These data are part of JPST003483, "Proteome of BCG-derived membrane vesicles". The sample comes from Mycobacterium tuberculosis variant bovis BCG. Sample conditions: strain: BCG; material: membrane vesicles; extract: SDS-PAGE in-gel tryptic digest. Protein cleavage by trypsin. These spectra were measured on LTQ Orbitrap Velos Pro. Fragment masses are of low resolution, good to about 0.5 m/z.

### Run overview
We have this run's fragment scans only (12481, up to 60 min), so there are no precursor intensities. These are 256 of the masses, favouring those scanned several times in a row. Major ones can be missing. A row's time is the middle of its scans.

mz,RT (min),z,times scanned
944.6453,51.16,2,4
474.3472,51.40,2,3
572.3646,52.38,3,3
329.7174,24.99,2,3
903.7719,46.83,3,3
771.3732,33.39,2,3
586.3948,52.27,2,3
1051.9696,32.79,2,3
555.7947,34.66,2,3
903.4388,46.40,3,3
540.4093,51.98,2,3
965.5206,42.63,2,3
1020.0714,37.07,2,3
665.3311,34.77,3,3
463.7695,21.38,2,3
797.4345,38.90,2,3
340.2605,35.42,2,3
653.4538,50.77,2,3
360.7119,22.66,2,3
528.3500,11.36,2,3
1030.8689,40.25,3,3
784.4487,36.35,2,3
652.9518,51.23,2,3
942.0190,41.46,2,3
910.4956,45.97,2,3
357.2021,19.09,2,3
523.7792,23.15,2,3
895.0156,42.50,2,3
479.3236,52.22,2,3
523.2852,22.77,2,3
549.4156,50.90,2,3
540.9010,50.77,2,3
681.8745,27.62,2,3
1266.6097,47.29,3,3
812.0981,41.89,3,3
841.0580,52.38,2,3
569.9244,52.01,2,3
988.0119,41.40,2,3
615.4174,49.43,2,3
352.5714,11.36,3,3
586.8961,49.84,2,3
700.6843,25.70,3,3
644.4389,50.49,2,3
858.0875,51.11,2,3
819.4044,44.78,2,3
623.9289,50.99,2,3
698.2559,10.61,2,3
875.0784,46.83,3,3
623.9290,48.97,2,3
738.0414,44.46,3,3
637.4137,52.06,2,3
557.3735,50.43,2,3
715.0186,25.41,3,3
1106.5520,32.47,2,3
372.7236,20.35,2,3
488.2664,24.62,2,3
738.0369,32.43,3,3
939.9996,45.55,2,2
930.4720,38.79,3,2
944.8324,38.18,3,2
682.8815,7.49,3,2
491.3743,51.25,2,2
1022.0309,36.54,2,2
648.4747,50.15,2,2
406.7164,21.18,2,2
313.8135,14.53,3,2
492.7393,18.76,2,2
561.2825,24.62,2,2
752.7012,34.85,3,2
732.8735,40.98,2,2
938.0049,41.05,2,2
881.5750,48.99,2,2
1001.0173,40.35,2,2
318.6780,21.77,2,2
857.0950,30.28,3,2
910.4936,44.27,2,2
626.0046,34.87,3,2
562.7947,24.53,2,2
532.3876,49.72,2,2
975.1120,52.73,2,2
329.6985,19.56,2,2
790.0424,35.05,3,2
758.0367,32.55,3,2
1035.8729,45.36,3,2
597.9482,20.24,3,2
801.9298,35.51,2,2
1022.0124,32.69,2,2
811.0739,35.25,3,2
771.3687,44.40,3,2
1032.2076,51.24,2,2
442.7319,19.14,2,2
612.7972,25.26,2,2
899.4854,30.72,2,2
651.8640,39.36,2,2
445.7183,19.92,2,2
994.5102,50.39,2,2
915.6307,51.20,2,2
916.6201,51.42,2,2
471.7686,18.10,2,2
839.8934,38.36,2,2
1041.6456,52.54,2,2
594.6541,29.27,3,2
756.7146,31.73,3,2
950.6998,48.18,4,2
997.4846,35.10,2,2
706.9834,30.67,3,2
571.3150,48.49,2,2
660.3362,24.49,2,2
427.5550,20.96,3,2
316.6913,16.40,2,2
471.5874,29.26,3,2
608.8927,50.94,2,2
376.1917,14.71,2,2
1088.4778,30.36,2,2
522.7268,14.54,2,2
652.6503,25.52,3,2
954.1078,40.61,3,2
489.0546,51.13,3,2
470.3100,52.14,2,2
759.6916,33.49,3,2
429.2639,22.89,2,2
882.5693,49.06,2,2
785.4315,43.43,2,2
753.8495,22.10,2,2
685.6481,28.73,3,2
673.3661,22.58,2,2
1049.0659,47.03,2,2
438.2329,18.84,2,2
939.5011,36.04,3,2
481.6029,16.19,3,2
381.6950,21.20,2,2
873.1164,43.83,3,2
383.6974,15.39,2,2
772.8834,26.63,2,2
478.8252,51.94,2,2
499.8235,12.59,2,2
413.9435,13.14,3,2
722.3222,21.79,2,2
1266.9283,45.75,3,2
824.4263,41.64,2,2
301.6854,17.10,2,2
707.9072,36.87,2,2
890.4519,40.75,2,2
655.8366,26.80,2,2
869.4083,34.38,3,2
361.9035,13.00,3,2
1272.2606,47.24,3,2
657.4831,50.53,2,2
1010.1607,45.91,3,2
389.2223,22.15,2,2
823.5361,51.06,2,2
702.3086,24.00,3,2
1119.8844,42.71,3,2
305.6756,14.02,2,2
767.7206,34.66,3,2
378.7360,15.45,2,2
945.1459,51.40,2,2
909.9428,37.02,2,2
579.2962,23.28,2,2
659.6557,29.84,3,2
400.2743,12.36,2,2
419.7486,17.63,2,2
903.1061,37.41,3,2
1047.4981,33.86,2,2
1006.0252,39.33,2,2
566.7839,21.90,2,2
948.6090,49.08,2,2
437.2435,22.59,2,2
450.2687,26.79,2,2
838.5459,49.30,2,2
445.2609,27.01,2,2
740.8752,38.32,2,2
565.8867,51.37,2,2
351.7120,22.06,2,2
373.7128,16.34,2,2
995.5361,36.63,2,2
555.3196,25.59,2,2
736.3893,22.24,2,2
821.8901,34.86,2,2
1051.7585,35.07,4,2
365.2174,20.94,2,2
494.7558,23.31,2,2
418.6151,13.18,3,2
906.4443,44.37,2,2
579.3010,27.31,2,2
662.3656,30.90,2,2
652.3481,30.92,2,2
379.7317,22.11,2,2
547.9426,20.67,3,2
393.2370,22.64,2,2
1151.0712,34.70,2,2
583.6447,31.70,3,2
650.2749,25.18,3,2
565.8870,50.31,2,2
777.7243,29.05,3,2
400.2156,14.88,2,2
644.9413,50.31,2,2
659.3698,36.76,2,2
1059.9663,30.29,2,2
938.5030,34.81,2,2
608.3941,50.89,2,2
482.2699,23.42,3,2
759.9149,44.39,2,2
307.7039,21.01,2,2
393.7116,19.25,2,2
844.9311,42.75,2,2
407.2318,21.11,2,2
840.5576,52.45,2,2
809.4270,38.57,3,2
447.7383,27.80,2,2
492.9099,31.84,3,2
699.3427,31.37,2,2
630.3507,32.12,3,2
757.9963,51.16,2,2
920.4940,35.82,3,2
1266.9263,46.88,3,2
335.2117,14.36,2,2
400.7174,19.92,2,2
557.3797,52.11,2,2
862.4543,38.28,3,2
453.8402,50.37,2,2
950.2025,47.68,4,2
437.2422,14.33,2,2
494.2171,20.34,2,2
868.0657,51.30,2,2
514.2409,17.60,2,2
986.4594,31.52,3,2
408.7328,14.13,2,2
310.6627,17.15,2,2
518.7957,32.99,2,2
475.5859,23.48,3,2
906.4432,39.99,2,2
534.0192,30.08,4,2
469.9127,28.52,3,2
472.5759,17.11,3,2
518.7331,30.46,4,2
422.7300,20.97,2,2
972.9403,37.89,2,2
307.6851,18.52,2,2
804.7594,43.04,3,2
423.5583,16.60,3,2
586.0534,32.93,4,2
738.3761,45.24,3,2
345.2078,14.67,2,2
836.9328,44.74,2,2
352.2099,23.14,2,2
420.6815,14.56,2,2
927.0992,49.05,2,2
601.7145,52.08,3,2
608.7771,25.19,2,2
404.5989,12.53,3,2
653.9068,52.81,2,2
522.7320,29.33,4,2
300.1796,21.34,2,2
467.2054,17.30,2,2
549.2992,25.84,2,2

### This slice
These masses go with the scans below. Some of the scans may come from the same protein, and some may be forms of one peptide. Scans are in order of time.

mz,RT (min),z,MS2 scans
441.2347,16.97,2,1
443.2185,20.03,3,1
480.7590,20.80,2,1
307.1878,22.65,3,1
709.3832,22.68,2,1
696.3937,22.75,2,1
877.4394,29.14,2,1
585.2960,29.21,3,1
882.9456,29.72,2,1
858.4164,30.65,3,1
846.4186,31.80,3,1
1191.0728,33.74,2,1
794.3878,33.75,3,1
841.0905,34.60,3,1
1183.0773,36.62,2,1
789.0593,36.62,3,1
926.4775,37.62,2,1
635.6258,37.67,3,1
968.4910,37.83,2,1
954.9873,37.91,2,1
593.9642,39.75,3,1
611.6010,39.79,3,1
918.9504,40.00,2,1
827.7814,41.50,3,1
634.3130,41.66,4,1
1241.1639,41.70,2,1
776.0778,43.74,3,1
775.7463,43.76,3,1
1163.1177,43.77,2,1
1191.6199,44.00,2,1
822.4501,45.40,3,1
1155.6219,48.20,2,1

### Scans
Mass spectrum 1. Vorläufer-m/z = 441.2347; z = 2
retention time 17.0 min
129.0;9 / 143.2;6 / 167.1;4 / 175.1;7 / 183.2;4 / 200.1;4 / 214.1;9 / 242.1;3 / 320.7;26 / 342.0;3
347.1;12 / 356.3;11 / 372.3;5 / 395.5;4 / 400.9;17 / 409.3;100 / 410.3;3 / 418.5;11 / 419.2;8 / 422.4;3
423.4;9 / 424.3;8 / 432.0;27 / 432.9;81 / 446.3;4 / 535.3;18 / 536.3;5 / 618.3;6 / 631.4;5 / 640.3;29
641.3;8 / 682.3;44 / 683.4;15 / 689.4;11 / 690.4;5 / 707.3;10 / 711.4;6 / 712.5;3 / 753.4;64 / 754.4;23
Marked peaks: y1 +R (175.1); y4 +VM[Oxidation]N (535.3); y5 +F (682.3); y6 +A (753.4); b2 +KA (200.1); b3 +F (347.1); b4 +V (446.3); b6 +M[Oxidation]N (707.3); y3-NH3 (419.2); b2-NH3 (183.2); b6-H2O (689.4); y4 13C (536.3); y5 13C (683.4); y6 13C (754.4)
Candidate: KAFVM[Oxidation]NR, 0.99

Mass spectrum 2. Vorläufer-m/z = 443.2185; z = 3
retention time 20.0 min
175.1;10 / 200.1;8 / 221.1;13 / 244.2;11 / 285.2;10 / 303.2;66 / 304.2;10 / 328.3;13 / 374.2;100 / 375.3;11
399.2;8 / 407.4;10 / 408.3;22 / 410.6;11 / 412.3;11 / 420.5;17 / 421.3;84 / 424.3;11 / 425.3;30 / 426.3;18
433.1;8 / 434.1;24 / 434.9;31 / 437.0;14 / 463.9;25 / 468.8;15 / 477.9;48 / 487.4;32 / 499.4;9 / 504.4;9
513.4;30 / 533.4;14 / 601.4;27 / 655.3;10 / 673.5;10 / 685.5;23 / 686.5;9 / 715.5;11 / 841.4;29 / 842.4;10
Marked peaks: none made
Candidate: no peptide assigned

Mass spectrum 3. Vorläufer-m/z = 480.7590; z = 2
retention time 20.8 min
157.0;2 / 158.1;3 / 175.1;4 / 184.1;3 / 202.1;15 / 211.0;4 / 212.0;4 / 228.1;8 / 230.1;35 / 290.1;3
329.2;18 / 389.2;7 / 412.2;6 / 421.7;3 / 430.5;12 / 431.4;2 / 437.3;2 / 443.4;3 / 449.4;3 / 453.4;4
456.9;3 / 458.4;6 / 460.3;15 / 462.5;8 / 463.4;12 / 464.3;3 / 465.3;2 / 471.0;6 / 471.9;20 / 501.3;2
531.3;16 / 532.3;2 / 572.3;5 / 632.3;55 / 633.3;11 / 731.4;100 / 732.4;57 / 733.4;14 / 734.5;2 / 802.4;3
Marked peaks: y1 +R (175.1); y2 +D (290.1); y3 +V (389.2); y4 +A (460.3); y5 +A (531.3); y6 +T (632.3); y7 +V (731.4); y8 +A (802.4); b2 +[Carbamidomethyl]-TA (230.1); b3 +V (329.2); b5 +TA (501.3); b6 +A (572.3); y1-H2O (157.0); y1-NH3 (158.1); b4-H2O (412.2); a2 (202.1); precursor-H2O++ (471.9); y5 13C (532.3); y6 13C (633.3); y7 13C (732.4)
Candidate: [Carbamidomethyl]-TAVTAAVDR, 0.85

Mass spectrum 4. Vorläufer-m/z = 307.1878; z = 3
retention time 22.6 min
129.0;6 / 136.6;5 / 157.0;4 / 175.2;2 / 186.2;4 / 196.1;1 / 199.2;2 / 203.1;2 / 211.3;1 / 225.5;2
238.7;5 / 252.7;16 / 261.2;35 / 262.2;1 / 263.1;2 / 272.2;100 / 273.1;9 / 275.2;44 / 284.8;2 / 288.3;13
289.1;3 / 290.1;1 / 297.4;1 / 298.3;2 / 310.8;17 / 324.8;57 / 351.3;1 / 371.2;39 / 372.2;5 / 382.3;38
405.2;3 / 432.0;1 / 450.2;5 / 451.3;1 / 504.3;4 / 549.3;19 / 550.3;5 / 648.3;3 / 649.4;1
Marked peaks: y1 +R (175.2); y2 +P (272.2); y2++ (136.6); y6++ (382.3); b6 (648.3); b6++ (324.8); a2 (129.0); b6 13C (649.4)
Candidate: VGLLQHPR, 0.80

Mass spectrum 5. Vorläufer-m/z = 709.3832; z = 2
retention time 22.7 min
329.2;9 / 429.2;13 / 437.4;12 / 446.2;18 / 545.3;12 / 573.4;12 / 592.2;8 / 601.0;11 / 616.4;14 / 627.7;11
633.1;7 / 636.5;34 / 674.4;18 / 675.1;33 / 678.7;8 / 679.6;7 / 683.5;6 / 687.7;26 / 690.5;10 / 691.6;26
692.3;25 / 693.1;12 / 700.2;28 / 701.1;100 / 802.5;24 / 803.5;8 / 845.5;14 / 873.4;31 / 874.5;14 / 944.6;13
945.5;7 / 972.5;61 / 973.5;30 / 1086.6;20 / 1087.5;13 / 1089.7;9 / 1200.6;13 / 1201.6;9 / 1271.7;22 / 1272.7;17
Marked peaks: y4 (446.2); y6 +AV (616.4); y8 +TQ (845.5); y10 +PF (1089.7); b3 +RTA (329.2); b5 +PF (573.4); b6 +T (674.4); b7 +Q (802.5); b8 +A (873.4); b8++ (437.4); b9 +V (972.5); b10 +N (1086.6); b11 +N (1200.6); b11++ (601.0); b12 +A (1271.7); b12++ (636.5); y4-NH3 (429.2); precursor-H2O++ (700.2); b7 13C (803.5); b8 13C (874.5); b9 13C (973.5); b10 13C (1087.5); b11 13C (1201.6); b12 13C (1272.7)
Candidate: RTAPFTQAVNNAK, 0.99

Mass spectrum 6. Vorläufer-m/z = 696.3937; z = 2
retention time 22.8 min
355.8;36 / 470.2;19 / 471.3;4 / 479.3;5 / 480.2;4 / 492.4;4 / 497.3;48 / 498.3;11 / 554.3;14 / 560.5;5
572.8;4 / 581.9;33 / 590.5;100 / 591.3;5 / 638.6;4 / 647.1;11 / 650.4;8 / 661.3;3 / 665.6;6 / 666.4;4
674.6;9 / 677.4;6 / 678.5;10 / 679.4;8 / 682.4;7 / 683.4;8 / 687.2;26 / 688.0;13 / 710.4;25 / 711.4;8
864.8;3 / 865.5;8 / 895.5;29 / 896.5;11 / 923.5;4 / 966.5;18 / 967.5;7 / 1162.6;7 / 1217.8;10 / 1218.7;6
Marked peaks: y5 (497.3); y7 +GR (710.4); y7++ (355.8); y12++ (590.5); y13++ +L (647.1); b7 (682.4); b9 +GR (895.5); b13 (1217.8); y5-H2O (479.3); y9-NH3 (865.5); y10-NH3 (966.5); y12-NH3 (1162.6); precursor-H2O++ (687.2); y5 13C (498.3); b9 13C (896.5); y10-NH3 13C (967.5); b13 13C (1218.7)
Candidate: VLPVTGDGRPPGAR, 0.90

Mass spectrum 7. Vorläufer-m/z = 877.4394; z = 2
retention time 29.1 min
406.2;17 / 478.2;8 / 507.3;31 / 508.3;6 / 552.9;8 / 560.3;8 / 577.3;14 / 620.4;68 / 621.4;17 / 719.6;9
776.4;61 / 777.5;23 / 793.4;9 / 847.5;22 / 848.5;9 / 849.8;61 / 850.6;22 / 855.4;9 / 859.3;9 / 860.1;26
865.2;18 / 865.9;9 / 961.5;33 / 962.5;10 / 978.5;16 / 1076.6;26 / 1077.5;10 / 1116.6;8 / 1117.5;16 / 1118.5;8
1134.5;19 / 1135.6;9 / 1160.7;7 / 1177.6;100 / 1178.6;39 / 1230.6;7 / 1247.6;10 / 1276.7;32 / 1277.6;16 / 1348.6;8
Marked peaks: y4 (406.2); y5 +T (507.3); y6 +L (620.4); y7 +V (719.6); y8 +G (776.4); y9 +A (847.5); y10 +N (961.5); y11 +D (1076.6); y12 +T (1177.6); y13 +V (1276.7); b4 (478.2); b5 +V (577.3); b7 +TD (793.4); b9 +NA (978.5); b11 +GV (1134.5); b12 +L (1247.6); b13 +T (1348.6); y12-NH3 (1160.7); b5-NH3 (560.3); b11-H2O (1116.6); b11-NH3 (1117.5); b12-NH3 (1230.6); y5 13C (508.3); y6 13C (621.4); y8 13C (777.5); y9 13C (848.5); y10 13C (962.5); y11 13C (1077.5); b11-NH3 13C (1118.5); b11 13C (1135.6); y12 13C (1178.6); y13 13C (1277.6)
Candidate: LSNYVTDNAGVLTSSGR, 0.99

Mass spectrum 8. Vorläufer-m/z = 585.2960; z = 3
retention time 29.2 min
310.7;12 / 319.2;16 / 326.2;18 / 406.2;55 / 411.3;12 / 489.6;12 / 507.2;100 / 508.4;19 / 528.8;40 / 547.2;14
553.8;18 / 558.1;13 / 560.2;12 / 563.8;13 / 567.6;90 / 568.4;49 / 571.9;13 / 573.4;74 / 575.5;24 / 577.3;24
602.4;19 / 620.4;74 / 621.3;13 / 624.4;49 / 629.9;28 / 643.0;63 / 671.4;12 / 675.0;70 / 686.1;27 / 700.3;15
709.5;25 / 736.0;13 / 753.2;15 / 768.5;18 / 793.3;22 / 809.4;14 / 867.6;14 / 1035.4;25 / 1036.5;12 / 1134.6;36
The same neutral mass as scan 7, in a different charge state and at about the same time. Shared peaks include that scan's b5, b7, b11, y4, y5 and y6.
Marked peaks: y3 +SGR (319.2); y4 +S (406.2); y5 +T (507.2); y6 +L (620.4); y6++ (310.7); b5 (577.3); b7 +TD (793.3); b9++ +NA (489.6); b10 +G (1035.4); b11 +V (1134.6); b11++ (567.6); b12++ +L (624.4); b13++ +T (675.0); y6-H2O (602.4); y13-H2O++ (629.9); y15-H2O++ (768.5); b5-NH3 (560.2); b14-H2O++ (709.5); y5 13C (508.4); y6 13C (621.3); b10 13C (1036.5)
Candidate: LSNYVTDNAGVLTSSGR, 0.90

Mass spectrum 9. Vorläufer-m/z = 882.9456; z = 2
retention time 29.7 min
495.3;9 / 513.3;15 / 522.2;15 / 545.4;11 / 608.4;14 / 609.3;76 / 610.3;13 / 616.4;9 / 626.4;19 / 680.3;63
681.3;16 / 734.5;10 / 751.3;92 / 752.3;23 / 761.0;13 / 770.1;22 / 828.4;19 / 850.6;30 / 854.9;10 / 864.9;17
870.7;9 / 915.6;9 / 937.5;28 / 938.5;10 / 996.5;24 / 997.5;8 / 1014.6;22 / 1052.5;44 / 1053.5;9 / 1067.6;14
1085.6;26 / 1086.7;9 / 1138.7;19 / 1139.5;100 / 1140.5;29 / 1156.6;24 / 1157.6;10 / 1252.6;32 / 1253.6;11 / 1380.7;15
Marked peaks: y4 (522.2); y5 +S (609.3); y6 +A (680.3); y7 +A (751.3); y8 +V (850.6); y9 +S (937.5); y10 +D (1052.5); y11 +S (1139.5); y12 +L (1252.6); y14 +GA (1380.7); y15++ +S (734.5); y16++ +A (770.1); b6 (513.3); b7 +L (626.4); b9 +SD (828.4); b10 +S (915.6); b11 +V (1014.6); b12 +A (1085.6); b13 +A (1156.6); b6-H2O (495.3); b7-H2O (608.4); b11-H2O (996.5); b12-H2O (1067.6); b13-H2O (1138.7); y5 13C (610.3); y6 13C (681.3); y7 13C (752.3); y9 13C (938.5); b11-H2O 13C (997.5); y10 13C (1053.5); b12 13C (1086.7); y11 13C (1140.5); b13 13C (1157.6); y12 13C (1253.6)
Candidate: LLASGALSDSVAASEM[Oxidation]AR, 0.99

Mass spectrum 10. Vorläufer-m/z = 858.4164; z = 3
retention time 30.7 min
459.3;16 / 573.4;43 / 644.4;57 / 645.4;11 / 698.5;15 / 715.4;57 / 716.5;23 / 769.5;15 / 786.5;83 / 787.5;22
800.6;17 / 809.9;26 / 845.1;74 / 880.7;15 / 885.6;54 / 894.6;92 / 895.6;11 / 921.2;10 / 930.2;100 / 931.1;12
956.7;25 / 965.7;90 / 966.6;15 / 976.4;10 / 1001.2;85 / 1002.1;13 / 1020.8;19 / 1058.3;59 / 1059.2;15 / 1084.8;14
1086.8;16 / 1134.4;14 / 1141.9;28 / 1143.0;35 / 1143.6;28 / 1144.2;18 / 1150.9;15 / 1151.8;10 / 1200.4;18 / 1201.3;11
Marked peaks: y4 (459.3); y5 +N (573.4); y6 +A (644.4); y7 +A (715.4); y8 +A (786.5); y9 +V (885.6); y21++ (1020.8); y23++ +IE (1141.9); b15++ (809.9); b16++ +A (845.1); b17++ +V (894.6); b18++ +A (930.2); b19++ +A (965.7); b20++ +A (1001.2); b21++ +N (1058.3); b22++ +G (1086.8); b23++ +L (1143.0); b24++ +N (1200.4); y7-NH3 (698.5); y8-NH3 (769.5); b15-H2O++ (800.6); b18-H2O++ (921.2); b19-H2O++ or y10 (956.7); y6 13C (645.4); y7 13C (716.5)
Candidate: YQIEPALHDGDYSGAAVAAANGLNR, 0.99

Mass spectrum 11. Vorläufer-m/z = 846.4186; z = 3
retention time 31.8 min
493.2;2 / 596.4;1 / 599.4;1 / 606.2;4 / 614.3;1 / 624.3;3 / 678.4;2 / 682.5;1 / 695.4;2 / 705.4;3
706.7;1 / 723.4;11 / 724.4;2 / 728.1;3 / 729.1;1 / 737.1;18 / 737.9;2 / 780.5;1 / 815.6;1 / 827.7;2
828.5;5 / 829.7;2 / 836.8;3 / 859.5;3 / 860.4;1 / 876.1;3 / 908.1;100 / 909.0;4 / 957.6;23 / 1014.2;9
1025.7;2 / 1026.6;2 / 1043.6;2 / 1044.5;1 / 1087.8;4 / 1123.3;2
Marked peaks: y16++ (859.5); y17++ +P (908.1); y18++ +V (957.6); y19++ +L (1014.2); y20++ +F (1087.8); b5 (624.3); b6 +V (723.4); b4-H2O (493.2); b5-H2O (606.2); b6-H2O (705.4); b6 13C (724.4)
Candidate: EYAFLVPSAM[Oxidation]PGVSEGQVDNVRR, 0.90

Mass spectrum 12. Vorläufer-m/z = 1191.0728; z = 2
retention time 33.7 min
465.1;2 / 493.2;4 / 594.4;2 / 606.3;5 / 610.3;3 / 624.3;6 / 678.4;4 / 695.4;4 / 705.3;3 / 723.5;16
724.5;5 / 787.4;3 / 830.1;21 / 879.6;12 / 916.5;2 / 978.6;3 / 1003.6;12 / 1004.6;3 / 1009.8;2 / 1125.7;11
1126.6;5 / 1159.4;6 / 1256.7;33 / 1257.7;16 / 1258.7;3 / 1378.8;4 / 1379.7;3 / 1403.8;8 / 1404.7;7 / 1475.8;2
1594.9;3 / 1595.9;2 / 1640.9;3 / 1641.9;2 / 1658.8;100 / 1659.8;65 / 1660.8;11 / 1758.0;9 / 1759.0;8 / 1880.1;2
Compared with scan 11, the neutral mass is about 156.10 Da lighter. Shared peaks include that scan's b5 and b6. Shifted by that mass, divided by the ion's charge: that scan's y17++ to 830.1 (y16++ here), y20++ to 1009.8 (y19++ here).
Marked peaks: y7 (787.4); y8 +E (916.5); y9 +S (1003.6); y12 +PGV (1256.7); y13 +M[Oxidation] (1403.8); y16 +PSA (1658.8); y16++ (830.1); y17 +V (1758.0); y19++ +FL (1009.8); b5 (624.3); b6 +V (723.5); b9 +PSA (978.6); b10 +M[Oxidation] (1125.7); b13 +PGV (1378.8); b15 +SE (1594.9); y16-H2O (1640.9); b4-H2O (493.2); b5-H2O (606.3); b6-H2O (705.3); a6 (695.4); y17++ or a8 (879.6); b6 13C (724.5); y9 13C (1004.6); y12 13C (1257.7); b13 13C (1379.7); y13 13C (1404.7); b15 13C (1595.9); y16 13C (1659.8); y17 13C (1759.0)
Candidate: EYAFLVPSAM[Oxidation]PGVSEGQVDNVR, 0.90

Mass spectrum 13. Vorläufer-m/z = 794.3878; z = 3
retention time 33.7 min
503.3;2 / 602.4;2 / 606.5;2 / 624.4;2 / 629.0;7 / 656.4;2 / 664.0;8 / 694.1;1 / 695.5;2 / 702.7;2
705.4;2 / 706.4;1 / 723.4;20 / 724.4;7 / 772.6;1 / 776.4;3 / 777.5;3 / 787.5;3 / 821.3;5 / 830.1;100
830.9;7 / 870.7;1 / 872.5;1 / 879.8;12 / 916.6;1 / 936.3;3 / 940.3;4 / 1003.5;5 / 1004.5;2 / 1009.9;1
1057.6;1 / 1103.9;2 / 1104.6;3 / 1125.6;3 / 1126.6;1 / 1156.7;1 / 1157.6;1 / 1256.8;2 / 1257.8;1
Same neutral mass as scan 12, at another charge and at about the same time. The peaks in common include scan 12's b5, b6, b10, y7, y9, y12 and y16++.
Marked peaks: y4 (503.3); y7 +GQV (787.5); y9 +SE (1003.5); y12 +PGV (1256.8); y12++ (629.0); y13++ +M[Oxidation] (702.7); y16++ +PSA (830.1); y17++ +V (879.8); y18++ +L (936.3); b5 (624.4); b6 +V (723.4); b10 (1125.6); b18++ (940.3); b6-H2O (705.4); b6-H2O 13C (706.4); y9 13C (1004.5); b10 13C (1126.6); y12 13C (1257.8)
Candidate: EYAFLVPSAM[Oxidation]PGVSEGQVDNVR, 0.99

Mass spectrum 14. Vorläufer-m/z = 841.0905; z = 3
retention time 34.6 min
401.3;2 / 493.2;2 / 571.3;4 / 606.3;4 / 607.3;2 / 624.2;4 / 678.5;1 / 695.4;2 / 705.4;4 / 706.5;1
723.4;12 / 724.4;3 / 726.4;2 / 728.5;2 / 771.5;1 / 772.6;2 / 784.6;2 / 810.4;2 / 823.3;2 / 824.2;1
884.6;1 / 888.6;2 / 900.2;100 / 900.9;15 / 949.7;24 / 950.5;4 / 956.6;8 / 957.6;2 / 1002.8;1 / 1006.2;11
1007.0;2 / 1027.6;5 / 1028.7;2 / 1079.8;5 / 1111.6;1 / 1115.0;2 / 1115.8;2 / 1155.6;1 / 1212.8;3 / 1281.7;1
Compared with scan 11, this peptide measures about 15.98 Da lighter. Recurring here: that scan's b5 and b6. Moved by the same mass, divided by the ion's charge: scan 11's y17++ to 900.2, y18++ to 949.7, y19++ to 1006.2, y20++ to 1079.8.
Marked peaks: y17++ (900.2); y18++ +V (949.7); y19++ +L (1006.2); y20++ +F (1079.8); y21++ +A (1115.0); b5 (624.2); b6 +V (723.4); b4-H2O (493.2); b5-H2O (606.3); b6-H2O (705.4); b5-H2O 13C (607.3); b6-H2O 13C (706.5); b6 13C (724.4)
Candidate: EYAFLVPSAMPGVSEGQVDNVRR, 0.90

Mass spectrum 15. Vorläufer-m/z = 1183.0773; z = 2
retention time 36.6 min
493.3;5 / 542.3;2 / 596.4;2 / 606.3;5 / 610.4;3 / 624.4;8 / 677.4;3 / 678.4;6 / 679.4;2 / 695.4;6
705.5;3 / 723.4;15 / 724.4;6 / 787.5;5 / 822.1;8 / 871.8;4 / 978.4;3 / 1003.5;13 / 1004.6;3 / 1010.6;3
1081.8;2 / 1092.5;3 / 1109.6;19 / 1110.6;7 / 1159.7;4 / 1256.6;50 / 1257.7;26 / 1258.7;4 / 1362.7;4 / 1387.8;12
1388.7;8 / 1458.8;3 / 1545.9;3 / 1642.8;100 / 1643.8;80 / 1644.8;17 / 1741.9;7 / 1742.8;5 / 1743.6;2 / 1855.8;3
Against scan 12, this peptide measures about 15.99 Da lighter. Recurring here: scan 12's b5, b6, b9, y7, y9 and y12. Moved by the same mass, divided by the ion's charge: scan 12's b10 to 1109.6, b13 to 1362.7, y13 to 1387.8, y16 to 1642.8, y16++ to 822.1.
Marked peaks: y7 (787.5); y9 +SE (1003.5); y11 +GV (1159.7); y12 +P (1256.6); y13 +M (1387.8); y14 +A (1458.8); y15 +S (1545.9); y16 +P (1642.8); y16++ (822.1); y17 +V (1741.9); b5 (624.4); b6 +V (723.4); b9 +PSA (978.4); b10 +M (1109.6); b13 +PGV (1362.7); b4-H2O (493.3); b5-H2O (606.3); b6-H2O (705.5); b10-NH3 (1092.5); a5 (596.4); a6 (695.4); b6 13C (724.4); y9 13C (1004.6); b10 13C (1110.6); y12 13C (1257.7); y13 13C (1388.7); y16 13C (1643.8); y17 13C (1742.8)
Candidate: EYAFLVPSAMPGVSEGQVDNVR, 0.90

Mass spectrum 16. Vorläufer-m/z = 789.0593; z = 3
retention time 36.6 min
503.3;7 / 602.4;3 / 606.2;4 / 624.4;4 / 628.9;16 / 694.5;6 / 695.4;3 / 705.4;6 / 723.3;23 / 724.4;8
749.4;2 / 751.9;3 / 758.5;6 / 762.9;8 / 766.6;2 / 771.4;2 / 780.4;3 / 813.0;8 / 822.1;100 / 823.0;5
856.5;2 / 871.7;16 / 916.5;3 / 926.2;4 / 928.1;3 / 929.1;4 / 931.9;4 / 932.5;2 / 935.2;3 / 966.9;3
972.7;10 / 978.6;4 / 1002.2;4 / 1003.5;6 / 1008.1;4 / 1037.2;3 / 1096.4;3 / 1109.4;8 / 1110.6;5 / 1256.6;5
The same neutral mass as scan 15, at another charge and at about the same time. The peaks in common include scan 15's b5, b6, b9, b10, y9, y12 and y16++.
Marked peaks: y4 (503.3); y5 +V (602.4); y8 +EGQ (916.5); y9 +S (1003.5); y12 +PGV (1256.6); y12++ (628.9); y13++ +M (694.5); y16++ +PSA (822.1); y17++ +V (871.7); y18++ +L (928.1); y20++ +AF (1037.2); b5 (624.4); b6 +V (723.3); b9 +PSA (978.6); b10 +M (1109.4); b5-H2O (606.2); b6-H2O (705.4); b6 13C (724.4); b10 13C (1110.6)
Candidate: EYAFLVPSAMPGVSEGQVDNVR, 0.90

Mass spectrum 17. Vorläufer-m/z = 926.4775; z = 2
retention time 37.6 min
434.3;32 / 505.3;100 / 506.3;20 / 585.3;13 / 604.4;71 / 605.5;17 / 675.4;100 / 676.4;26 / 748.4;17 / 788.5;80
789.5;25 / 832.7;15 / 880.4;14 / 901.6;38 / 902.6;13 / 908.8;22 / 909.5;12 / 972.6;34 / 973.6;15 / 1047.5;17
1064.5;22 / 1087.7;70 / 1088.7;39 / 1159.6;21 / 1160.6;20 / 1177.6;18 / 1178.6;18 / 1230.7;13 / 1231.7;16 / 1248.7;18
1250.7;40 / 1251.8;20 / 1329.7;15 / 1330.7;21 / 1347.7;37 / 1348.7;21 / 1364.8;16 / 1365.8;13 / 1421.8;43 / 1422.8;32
Marked peaks: y4 (434.3); y5 +A (505.3); y6 +V (604.4); y7 +A (675.4); y8 +L (788.5); y9 +L (901.6); y10 +A (972.6); y11 +D (1087.7); y12 +Y (1250.7); y13 +N (1364.8); y14 +G (1421.8); y16++ +EL (832.7); b8 (880.4); b10 +AL (1064.5); b11 +L (1177.6); b12 +A (1248.7); b13 +V (1347.7); b6-NH3 (585.3); b7-NH3 (748.4); b10-NH3 (1047.5); b11-H2O (1159.6); b12-H2O (1230.7); b12-NH3 (1231.7); b13-H2O (1329.7); b13-NH3 (1330.7); y5 13C (506.3); y6 13C (605.5); y7 13C (676.4); y8 13C (789.5); y9 13C (902.6); y10 13C (973.6); y11 13C (1088.7); y12 13C (1251.8); b13 13C (1348.7); y13 13C (1365.8); y14 13C (1422.8)
Candidate: TSELGNYDALLAVATTGR, 0.99

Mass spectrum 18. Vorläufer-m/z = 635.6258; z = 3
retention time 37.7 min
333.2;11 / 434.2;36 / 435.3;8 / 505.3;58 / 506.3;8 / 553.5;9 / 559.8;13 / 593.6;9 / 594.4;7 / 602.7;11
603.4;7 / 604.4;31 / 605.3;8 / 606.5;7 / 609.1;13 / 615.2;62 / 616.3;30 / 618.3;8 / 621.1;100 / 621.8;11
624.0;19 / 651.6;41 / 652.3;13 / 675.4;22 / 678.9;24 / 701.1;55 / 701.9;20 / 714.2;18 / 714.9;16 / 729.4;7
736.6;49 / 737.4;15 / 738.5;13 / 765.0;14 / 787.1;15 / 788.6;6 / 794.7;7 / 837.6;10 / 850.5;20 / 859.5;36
Compared with scan 17, this peptide measures about 52.92 Da heavier. The peaks in common include that scan's y4, y5, y6, y7 and y8.
Marked peaks: y3 +TGR (333.2); y4 +T (434.2); y5 +A (505.3); y6 +V (604.4); y7 +A (675.4); y8 +L (788.6); y15++ (794.7); b12++ (651.6); b13++ +V (701.1); b14++ +A (736.6); b15++ +T (787.1); b16++ +T (837.6); y4 13C (435.3); y5 13C (506.3); y6 13C (605.3)
Candidate: TSELGNYDALLAVATTGR plus an iron(III) ion in place of three protons (+52.911 Da), site not determined, 0.90

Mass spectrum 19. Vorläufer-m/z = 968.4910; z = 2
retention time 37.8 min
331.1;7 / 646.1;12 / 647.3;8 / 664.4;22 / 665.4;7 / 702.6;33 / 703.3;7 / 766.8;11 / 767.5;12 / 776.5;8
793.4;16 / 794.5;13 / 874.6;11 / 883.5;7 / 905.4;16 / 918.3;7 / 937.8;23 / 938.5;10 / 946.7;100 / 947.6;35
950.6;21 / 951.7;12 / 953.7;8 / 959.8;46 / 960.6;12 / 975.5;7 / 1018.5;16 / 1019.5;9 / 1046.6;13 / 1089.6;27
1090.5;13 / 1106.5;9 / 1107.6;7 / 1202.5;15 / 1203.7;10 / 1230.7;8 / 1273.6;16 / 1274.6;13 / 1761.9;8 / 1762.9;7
Marked peaks: y2 +RR (331.1); y5 +FGE (664.4); y6 +E (793.4); y9 +AIE (1106.5); y12++ +LAL (702.6); y13++ +E (766.8); y15++ +TN (874.6); y16++ +S (918.3); b16 (1761.9); y6-NH3 (776.5); y7-NH3 (905.4); y8-NH3 (1018.5); y9-NH3 (1089.6); y10-NH3 (1202.5); y11-NH3 (1273.6); b9-H2O (883.5); b6 or y11++ (646.1); precursor-H2O++ (959.8); y5 13C (665.4); y8-NH3 13C (1019.5); y9-NH3 13C (1090.5); y9 13C (1107.6); y10-NH3 13C (1203.7); y11-NH3 13C (1274.6); b16 13C (1762.9)
Candidate: TSTNELALAIEEFGERR, 0.99

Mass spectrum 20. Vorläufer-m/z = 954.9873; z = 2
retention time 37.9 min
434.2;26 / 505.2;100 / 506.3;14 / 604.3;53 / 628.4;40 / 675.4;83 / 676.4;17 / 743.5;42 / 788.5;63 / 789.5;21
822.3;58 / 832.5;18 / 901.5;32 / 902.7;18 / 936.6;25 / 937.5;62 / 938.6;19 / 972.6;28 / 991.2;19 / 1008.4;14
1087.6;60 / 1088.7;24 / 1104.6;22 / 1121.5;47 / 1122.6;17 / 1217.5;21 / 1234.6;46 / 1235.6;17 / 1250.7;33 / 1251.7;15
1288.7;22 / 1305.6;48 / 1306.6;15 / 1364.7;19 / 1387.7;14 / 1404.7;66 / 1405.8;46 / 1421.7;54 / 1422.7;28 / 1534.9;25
Against scan 17, this peptide measures about 57.02 Da heavier. The peaks in common include scan 17's y8, y9, y10, y11, y12, y13, y14 and y16++. Moved by the same mass: that scan's b8 to 937.5, b10 to 1121.5, b11 to 1234.6, b12 to 1305.6, b13 to 1404.7.
Marked peaks: y4 (434.2); y5 +A (505.2); y6 +V (604.3); y7 +A (675.4); y8 +L (788.5); y9 +L (901.5); y10 +A (972.6); y11 +D (1087.6); y12 +Y (1250.7); y13 +N (1364.7); y14 +G (1421.7); y15 +L (1534.9); y16++ +E (832.5); b7 (822.3); b8 +D (937.5); b9 +A (1008.4); b10 +L (1121.5); b11 +L (1234.6); b12 +A (1305.6); b13 +V (1404.7); b11-NH3 (1217.5); b12-NH3 (1288.7); b13-NH3 (1387.7); y5 13C (506.3); y7 13C (676.4); y8 13C (789.5); b8 13C (938.6); y11 13C (1088.7); b10 13C (1122.6); b11 13C (1235.6); y12 13C (1251.7); b12 13C (1306.6); b13 13C (1405.8); y14 13C (1422.7)
Candidate: [Carbamidomethyl]-TSELGNYDALLAVATTGR, 0.60

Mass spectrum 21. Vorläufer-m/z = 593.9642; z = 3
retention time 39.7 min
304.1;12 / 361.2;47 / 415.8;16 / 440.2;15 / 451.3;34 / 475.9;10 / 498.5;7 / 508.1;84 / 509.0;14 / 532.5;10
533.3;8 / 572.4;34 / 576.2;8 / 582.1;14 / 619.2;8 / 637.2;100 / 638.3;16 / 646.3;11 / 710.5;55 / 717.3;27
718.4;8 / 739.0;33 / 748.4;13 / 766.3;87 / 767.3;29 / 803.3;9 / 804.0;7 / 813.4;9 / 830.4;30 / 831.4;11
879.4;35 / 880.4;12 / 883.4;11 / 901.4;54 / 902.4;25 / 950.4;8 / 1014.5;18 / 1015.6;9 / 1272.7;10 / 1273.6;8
Marked peaks: y2 +ER (304.1); y3 +G (361.2); y5 +EF (637.2); y6 +E (766.3); y7 +I (879.4); y7++ (440.2); y8 +A (950.4); y8++ (475.9); y9++ +L (532.5); b6 (646.3); b7 +A (717.3); b8 +L (830.4); b8++ (415.8); b9 +A (901.4); b9++ (451.3); b10 +I (1014.5); b11++ +E (572.4); b12 +E (1272.7); b13++ +F (710.5); b14++ +G (739.0); b15++ +E (803.3); y5-H2O (619.2); y6-H2O (748.4); b8-NH3 (813.4); b9-H2O (883.4); y4 or b10++ (508.1); y5 13C (638.3); b7 13C (718.4); y6 13C (767.3); b8 13C (831.4); y7 13C (880.4); b9 13C (902.4); b10 13C (1015.6); b12 13C (1273.6)
Candidate: TSTNELALAIEEFGER, 0.99

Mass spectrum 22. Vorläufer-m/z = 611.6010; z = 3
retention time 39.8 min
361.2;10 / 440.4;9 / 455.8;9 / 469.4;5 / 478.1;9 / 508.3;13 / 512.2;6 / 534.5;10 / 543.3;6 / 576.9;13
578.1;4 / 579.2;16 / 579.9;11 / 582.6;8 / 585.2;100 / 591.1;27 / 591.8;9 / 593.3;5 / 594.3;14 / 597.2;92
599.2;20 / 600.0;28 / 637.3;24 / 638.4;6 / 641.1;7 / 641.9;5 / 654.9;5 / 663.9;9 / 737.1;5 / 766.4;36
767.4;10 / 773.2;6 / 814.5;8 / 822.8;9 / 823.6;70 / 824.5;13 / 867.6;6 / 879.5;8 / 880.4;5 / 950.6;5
Marked peaks: y3 +GER (361.2); y4 +F (508.3); y5 +E (637.3); y6 +E (766.4); y7 +I (879.5); y7++ (440.4); y8 +A (950.6); y14++ (822.8); b9++ (478.1); b10++ +I (534.5); b11++ +E (599.2); y5 13C (638.4); y6 13C (767.4); y7 13C (880.4)
Candidate: TSTNELALAIEEFGER + an iron(III) ion in place of three protons (+52.911 Da) (site open), 0.40

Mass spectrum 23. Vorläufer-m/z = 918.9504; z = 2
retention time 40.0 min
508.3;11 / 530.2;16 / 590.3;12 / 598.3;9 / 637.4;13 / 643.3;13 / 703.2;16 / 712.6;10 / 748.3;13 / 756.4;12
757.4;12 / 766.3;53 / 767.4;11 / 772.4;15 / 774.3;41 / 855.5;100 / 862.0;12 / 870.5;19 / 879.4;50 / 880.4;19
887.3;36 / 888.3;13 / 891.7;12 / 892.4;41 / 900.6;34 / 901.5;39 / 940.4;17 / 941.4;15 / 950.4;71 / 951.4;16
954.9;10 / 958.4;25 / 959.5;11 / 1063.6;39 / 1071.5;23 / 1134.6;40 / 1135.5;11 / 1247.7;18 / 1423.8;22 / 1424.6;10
Marked peaks: y4 (508.3); y5 +E (637.4); y6 +E (766.3); y7 +I (879.4); y8 +A (950.4); y9 +L (1063.6); y10 +A (1134.6); y11 +L (1247.7); b5 (590.3); b6 +L (703.2); b7 +A (774.3); b8 +L (887.3); b9 +A (958.4); b10 +I (1071.5); y6-H2O (748.3); b7-H2O (756.4); b7-NH3 (757.4); b8-NH3 (870.5); b9-H2O (940.4); y6 13C (767.4); y7 13C (880.4); b8 13C (888.3); y8 13C (951.4); b9 13C (959.5); y10 13C (1135.5)
Candidate: [Carbamidomethyl]-TSTNELALAIEEFGER, 0.40; TSTNE[Carbamidomethyl]LALAIEEFGER, 0.20
The doubt is over which residue is modified.

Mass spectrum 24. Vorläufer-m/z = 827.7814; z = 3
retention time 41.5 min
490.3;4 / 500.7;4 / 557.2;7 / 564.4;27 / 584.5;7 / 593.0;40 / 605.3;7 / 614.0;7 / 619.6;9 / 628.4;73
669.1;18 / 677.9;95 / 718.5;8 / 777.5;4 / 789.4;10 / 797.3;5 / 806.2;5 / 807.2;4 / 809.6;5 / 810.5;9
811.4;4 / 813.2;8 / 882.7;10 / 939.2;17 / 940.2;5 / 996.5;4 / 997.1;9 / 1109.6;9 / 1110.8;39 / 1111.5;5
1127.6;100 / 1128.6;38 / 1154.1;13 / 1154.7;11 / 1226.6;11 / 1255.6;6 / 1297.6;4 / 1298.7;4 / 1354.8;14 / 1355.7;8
Marked peaks: y4 (490.3); y5 +D (605.3); y6 +L (718.5); y7 +A (789.4); y10 +PLQ (1127.6); y10++ (564.4); y11 +V (1226.6); y11++ (614.0); y12 +A (1297.6); b9++ (500.7); b10++ +L (557.2); b11++ +A (593.0); b12 +A (1255.6); b12++ (628.4); b13 +V (1354.8); b13++ (677.9); b17++ (882.7); b18++ +L (939.2); b19++ +D (996.5); b21++ +DL (1110.8); y10-H2O (1109.6); b12-H2O++ (619.6); b13-H2O++ (669.1); b22++ or y22-H2O++ (1154.1); y10 13C (1128.6); y12 13C (1298.7); b13 13C (1355.7)
Candidate: RVDPTNVM[Oxidation]ALAAVPLQALDDLSR, 0.99

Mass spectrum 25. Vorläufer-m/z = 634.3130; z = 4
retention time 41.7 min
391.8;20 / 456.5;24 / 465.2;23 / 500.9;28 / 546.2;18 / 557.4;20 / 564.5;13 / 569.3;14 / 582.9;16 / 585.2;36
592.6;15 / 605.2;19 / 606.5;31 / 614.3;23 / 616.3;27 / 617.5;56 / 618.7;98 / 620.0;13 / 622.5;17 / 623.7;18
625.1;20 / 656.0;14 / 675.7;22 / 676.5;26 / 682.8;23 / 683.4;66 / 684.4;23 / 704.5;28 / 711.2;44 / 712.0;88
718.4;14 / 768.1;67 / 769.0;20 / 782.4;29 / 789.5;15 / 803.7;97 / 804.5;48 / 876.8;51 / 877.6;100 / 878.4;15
Marked peaks: none made
Candidate: unidentified

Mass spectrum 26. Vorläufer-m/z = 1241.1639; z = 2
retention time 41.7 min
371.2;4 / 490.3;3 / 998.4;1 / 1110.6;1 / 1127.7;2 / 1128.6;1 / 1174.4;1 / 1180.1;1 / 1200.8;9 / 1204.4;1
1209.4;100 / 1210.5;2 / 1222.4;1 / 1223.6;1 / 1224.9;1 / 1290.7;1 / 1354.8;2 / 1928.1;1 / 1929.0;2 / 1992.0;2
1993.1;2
The same neutral mass as scan 24, at another charge and at about the same time. The peaks in common include scan 24's b13, y4 and y10.
Marked peaks: y4 (490.3); y10 (1127.7); b3 +RVD (371.2); b13 (1354.8); b19 (1992.0); y10-NH3 (1110.6); y10 13C (1128.6); b19 13C (1993.1)
Candidate: RVDPTNVM[Oxidation]ALAAVPLQALDDLSR, 0.60

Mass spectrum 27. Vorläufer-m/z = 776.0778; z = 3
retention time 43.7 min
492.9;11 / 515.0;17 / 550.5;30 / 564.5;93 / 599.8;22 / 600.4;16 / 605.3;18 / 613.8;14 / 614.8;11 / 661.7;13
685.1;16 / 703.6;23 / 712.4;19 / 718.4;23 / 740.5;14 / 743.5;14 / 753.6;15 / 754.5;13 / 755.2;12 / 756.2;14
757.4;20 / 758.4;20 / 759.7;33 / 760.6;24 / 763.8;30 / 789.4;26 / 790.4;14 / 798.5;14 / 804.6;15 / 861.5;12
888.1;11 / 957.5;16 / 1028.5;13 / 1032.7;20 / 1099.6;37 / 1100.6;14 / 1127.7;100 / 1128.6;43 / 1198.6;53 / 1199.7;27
Marked peaks: y5 (605.3); y6 +L (718.4); y7 +A (789.4); y10 +PLQ (1127.7); y10++ (564.5); y11++ +V (613.8); y13++ +AA (685.1); b9 (957.5); b10 +A (1028.5); b11 +A (1099.6); b11++ (550.5); b12 +V (1198.6); b12++ (599.8); b16++ (804.6); b20++ (1032.7); y7 13C (790.4); b11 13C (1100.6); y10 13C (1128.6); b12 13C (1199.7)
Candidate: VDPTNVM[Oxidation]ALAAVPLQALDDLSR selected as M+1, 0.90

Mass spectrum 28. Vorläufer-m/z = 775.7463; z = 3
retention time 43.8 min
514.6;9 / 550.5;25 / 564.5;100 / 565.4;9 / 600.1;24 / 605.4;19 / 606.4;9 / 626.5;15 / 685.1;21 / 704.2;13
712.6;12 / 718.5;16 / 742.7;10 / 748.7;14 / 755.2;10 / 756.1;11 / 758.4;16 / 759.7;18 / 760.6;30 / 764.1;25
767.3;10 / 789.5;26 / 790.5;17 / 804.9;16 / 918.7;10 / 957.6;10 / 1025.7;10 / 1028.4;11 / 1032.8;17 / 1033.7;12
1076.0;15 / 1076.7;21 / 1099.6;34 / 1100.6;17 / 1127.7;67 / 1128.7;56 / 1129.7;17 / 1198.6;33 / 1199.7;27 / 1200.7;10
Relative to scan 24, this peptide measures about 156.11 Da lighter. The peaks in common include that scan's y5, y6, y7, y10 and y10++. Shifted by that mass, divided by the ion's charge: scan 24's b12 to 1099.6 (b11 here), b12++ to 550.5 (b11++ here), b13 to 1198.6 (b12 here), b13++ to 600.1 (b12++ here), b19++ to 918.7 (b18++ here).
Marked peaks: y5 (605.4); y6 +L (718.5); y7 +A (789.5); y10 +PLQ (1127.7); y10++ (564.5); y13++ +AAV (685.1); b6 (626.5); b10 (1028.4); b11 +A (1099.6); b11++ (550.5); b12 +V (1198.6); b12++ (600.1); b18++ (918.7); b20++ +DL (1032.8); y5 13C (606.4); y7 13C (790.5); b11 13C (1100.6); y10 13C (1128.7); b12 13C (1199.7)
Candidate: VDPTNVM[Oxidation]ALAAVPLQALDDLSR, 0.90

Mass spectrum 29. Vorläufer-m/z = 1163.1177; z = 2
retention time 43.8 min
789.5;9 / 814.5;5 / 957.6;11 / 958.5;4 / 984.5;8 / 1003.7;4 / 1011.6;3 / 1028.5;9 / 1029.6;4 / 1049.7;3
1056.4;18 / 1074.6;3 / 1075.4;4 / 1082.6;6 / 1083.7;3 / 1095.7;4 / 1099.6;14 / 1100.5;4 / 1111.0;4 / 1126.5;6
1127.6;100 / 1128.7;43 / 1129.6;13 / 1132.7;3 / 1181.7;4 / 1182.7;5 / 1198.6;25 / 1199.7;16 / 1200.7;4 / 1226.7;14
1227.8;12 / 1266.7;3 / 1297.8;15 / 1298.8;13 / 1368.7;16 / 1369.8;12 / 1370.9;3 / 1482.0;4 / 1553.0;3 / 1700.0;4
Same neutral mass as scan 28, in a different charge state and at about the same time. The peaks in common include that scan's b10, b11, b12, y7 and y10.
Marked peaks: y7 (789.5); y10 +PLQ (1127.6); y11 +V (1226.7); y12 +A (1297.8); y13 +A (1368.7); y14 +L (1482.0); y15 +A (1553.0); y16 +M[Oxidation] (1700.0); y20++ (1056.4); b9 (957.6); b10 +A (1028.5); b11 +A (1099.6); b12 +V (1198.6); b10-NH3 (1011.6); b11-NH3 (1082.6); b12-NH3 (1181.7); b9 13C (958.5); b10 13C (1029.6); b11-NH3 13C (1083.7); b11 13C (1100.5); y10 13C (1128.7); b12 13C (1199.7); y11 13C (1227.8); y12 13C (1298.8); y13 13C (1369.8)
Candidate: VDPTNVM[Oxidation]ALAAVPLQALDDLSR, 0.90

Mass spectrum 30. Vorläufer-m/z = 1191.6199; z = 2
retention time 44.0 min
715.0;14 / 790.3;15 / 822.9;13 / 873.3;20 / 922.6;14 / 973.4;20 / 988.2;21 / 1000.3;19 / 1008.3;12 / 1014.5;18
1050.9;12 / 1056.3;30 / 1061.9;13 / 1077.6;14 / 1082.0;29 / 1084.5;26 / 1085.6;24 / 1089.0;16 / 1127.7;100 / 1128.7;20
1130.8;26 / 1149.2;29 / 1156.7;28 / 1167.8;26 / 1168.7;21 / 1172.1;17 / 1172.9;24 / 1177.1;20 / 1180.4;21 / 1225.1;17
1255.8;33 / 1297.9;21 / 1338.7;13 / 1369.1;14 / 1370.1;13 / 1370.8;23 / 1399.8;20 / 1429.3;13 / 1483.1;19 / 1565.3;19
Marked peaks: y10 (1127.7); y12 +AV (1297.9); y20++ (1056.3); b9 (1014.5); b11 +AA (1156.7); b12 +V (1255.8); y10 13C (1128.7)
Candidate: [Carbamidomethyl]-VDPTNVM[Oxidation]ALAAVPLQALDDLSR, 0.35

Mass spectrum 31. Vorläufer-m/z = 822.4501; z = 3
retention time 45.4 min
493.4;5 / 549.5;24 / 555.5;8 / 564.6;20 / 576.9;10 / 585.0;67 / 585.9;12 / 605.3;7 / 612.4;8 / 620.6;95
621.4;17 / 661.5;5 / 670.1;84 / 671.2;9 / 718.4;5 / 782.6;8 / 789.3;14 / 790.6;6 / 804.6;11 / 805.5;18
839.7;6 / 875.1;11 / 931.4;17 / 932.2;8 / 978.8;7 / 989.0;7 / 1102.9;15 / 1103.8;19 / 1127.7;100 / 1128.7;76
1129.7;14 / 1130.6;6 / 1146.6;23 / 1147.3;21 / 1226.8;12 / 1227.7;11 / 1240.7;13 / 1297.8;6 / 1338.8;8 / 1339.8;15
Relative to scan 24, this peptide measures about 15.99 Da lighter. The peaks in common include that scan's y5, y7, y10, y10++, y11 and y12. Shifted by that mass, divided by the ion's charge: scan 24's b10++ to 549.5, b11++ to 585.0, b12++ to 620.6, b13 to 1338.8, b13++ to 670.1.
Marked peaks: y5 (605.3); y7 +AL (789.3); y10 +PLQ (1127.7); y10++ (564.6); y11 +V (1226.8); y12 +A (1297.8); b7 (782.6); b10++ +MAL (549.5); b11++ +A (585.0); b12++ +A (620.6); b13 +V (1338.8); b13++ (670.1); b18++ (931.4); b19++ +D (989.0); b21++ +DL (1102.9); y10 13C (1128.7); y11 13C (1227.7)
Candidate: RVDPTNVMALAAVPLQALDDLSR, 0.99

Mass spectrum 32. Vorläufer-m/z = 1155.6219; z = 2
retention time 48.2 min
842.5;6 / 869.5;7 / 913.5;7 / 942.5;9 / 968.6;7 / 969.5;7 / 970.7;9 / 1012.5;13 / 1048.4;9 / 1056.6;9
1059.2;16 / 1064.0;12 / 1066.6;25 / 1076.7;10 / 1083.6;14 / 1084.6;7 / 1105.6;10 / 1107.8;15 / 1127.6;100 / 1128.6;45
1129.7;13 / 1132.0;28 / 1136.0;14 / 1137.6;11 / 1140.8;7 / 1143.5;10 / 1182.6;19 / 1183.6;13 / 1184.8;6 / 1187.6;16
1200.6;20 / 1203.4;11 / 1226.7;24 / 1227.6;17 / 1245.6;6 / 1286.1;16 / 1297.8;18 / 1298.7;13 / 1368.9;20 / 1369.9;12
Marked peaks: y10 (1127.6); y11 +V (1226.7); y12 +A (1297.8); y13 +A (1368.9); y16++ +MAL (842.5); y21++ (1105.6); b10 (1012.5); b11 +A (1083.6); b12 +V (1182.6); b11-NH3 (1066.6); a9 (913.5); b11 13C (1084.6); y10 13C (1128.6); b12 13C (1183.6); y11 13C (1227.6); y12 13C (1298.7); y13 13C (1369.9)
Candidate: VDPTNVMALAAVPLQALDDLSR selected as M+1, 0.85

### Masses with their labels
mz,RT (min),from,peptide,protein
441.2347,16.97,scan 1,KAFVM[Oxidation]NR,nuoL
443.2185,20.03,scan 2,unassigned,-
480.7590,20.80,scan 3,[Carbamidomethyl]-TAVTAAVDR,Rv2345
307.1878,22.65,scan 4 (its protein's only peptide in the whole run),VGLLQHPR (uncertain),"Uncharacterized protein (A0A655FW67), if the peptide is right (rests on one peptide)"
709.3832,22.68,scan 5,RTAPFTQAVNNAK,Rv2345
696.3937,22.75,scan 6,VLPVTGDGRPPGAR,Rv0102
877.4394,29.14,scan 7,LSNYVTDNAGVLTSSGR,Rv2345
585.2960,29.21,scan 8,LSNYVTDNAGVLTSSGR,Rv2345
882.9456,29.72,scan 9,LLASGALSDSVAASEM[Oxidation]AR,Rv0102
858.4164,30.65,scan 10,YQIEPALHDGDYSGAAVAAANGLNR,Rv2345
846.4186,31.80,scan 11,EYAFLVPSAM[Oxidation]PGVSEGQVDNVRR,Rv2345
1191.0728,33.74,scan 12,EYAFLVPSAM[Oxidation]PGVSEGQVDNVR,Rv2345
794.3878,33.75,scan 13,EYAFLVPSAM[Oxidation]PGVSEGQVDNVR,Rv2345
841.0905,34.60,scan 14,EYAFLVPSAMPGVSEGQVDNVRR,Rv2345
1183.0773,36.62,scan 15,EYAFLVPSAMPGVSEGQVDNVR,Rv2345
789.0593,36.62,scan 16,EYAFLVPSAMPGVSEGQVDNVR,Rv2345
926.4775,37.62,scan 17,TSELGNYDALLAVATTGR,Rv2345
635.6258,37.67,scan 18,TSELGNYDALLAVATTGR with an iron(III) ion in place of three protons (+52.911 Da) (unlocalised),Rv2345
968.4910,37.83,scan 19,TSTNELALAIEEFGERR,Rv2345
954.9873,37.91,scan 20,[Carbamidomethyl]-TSELGNYDALLAVATTGR (uncertain),"Rv2345, if the peptide is right"
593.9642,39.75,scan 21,TSTNELALAIEEFGER,Rv2345
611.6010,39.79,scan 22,"TSTNELALAIEEFGER and an iron(III) ion in place of three protons (+52.911 Da), position not fixed by the fragments (only a guess)","Rv2345, if the peptide is right"
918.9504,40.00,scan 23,[Carbamidomethyl]-TSTNELALAIEEFGER (only a guess),"Rv2345, if the peptide is right"
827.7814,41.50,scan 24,RVDPTNVM[Oxidation]ALAAVPLQALDDLSR,Rv2345
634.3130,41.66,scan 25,unassigned,-
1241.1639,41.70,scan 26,RVDPTNVM[Oxidation]ALAAVPLQALDDLSR (uncertain),"Rv2345, if the peptide is right"
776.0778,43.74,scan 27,VDPTNVM[Oxidation]ALAAVPLQALDDLSR selected as M+1,Rv2345
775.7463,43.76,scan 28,VDPTNVM[Oxidation]ALAAVPLQALDDLSR,Rv2345
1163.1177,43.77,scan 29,VDPTNVM[Oxidation]ALAAVPLQALDDLSR,Rv2345
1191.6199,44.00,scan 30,[Carbamidomethyl]-VDPTNVM[Oxidation]ALAAVPLQALDDLSR (only a guess),"Rv2345, if the peptide is right"
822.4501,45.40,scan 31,RVDPTNVMALAAVPLQALDDLSR,Rv2345
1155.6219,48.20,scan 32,VDPTNVMALAAVPLQALDDLSR selected as M+1,Rv2345

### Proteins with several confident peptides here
- Scans 3, 5, 7, 8, 10, 11, 12, 13, 14, 15, 16, 17, 18, 19, 21, 24, 27, 28, 29, 31 and 32: 11 peptides of UPF0603 protein Rv2345 (Rv2345, P9WFJ5). These scans cover residues 32-57, 89-154, 199-221 and 233-261 of its 660 residues. Scans 20, 22, 23, 26 and 30 may belong here too.
- Scans 6 and 9: 2 peptides of Uncharacterized protein Rv0102 (Rv0102, P9WM63). These scans cover residues 140-157 and 457-470 of its 661 residues.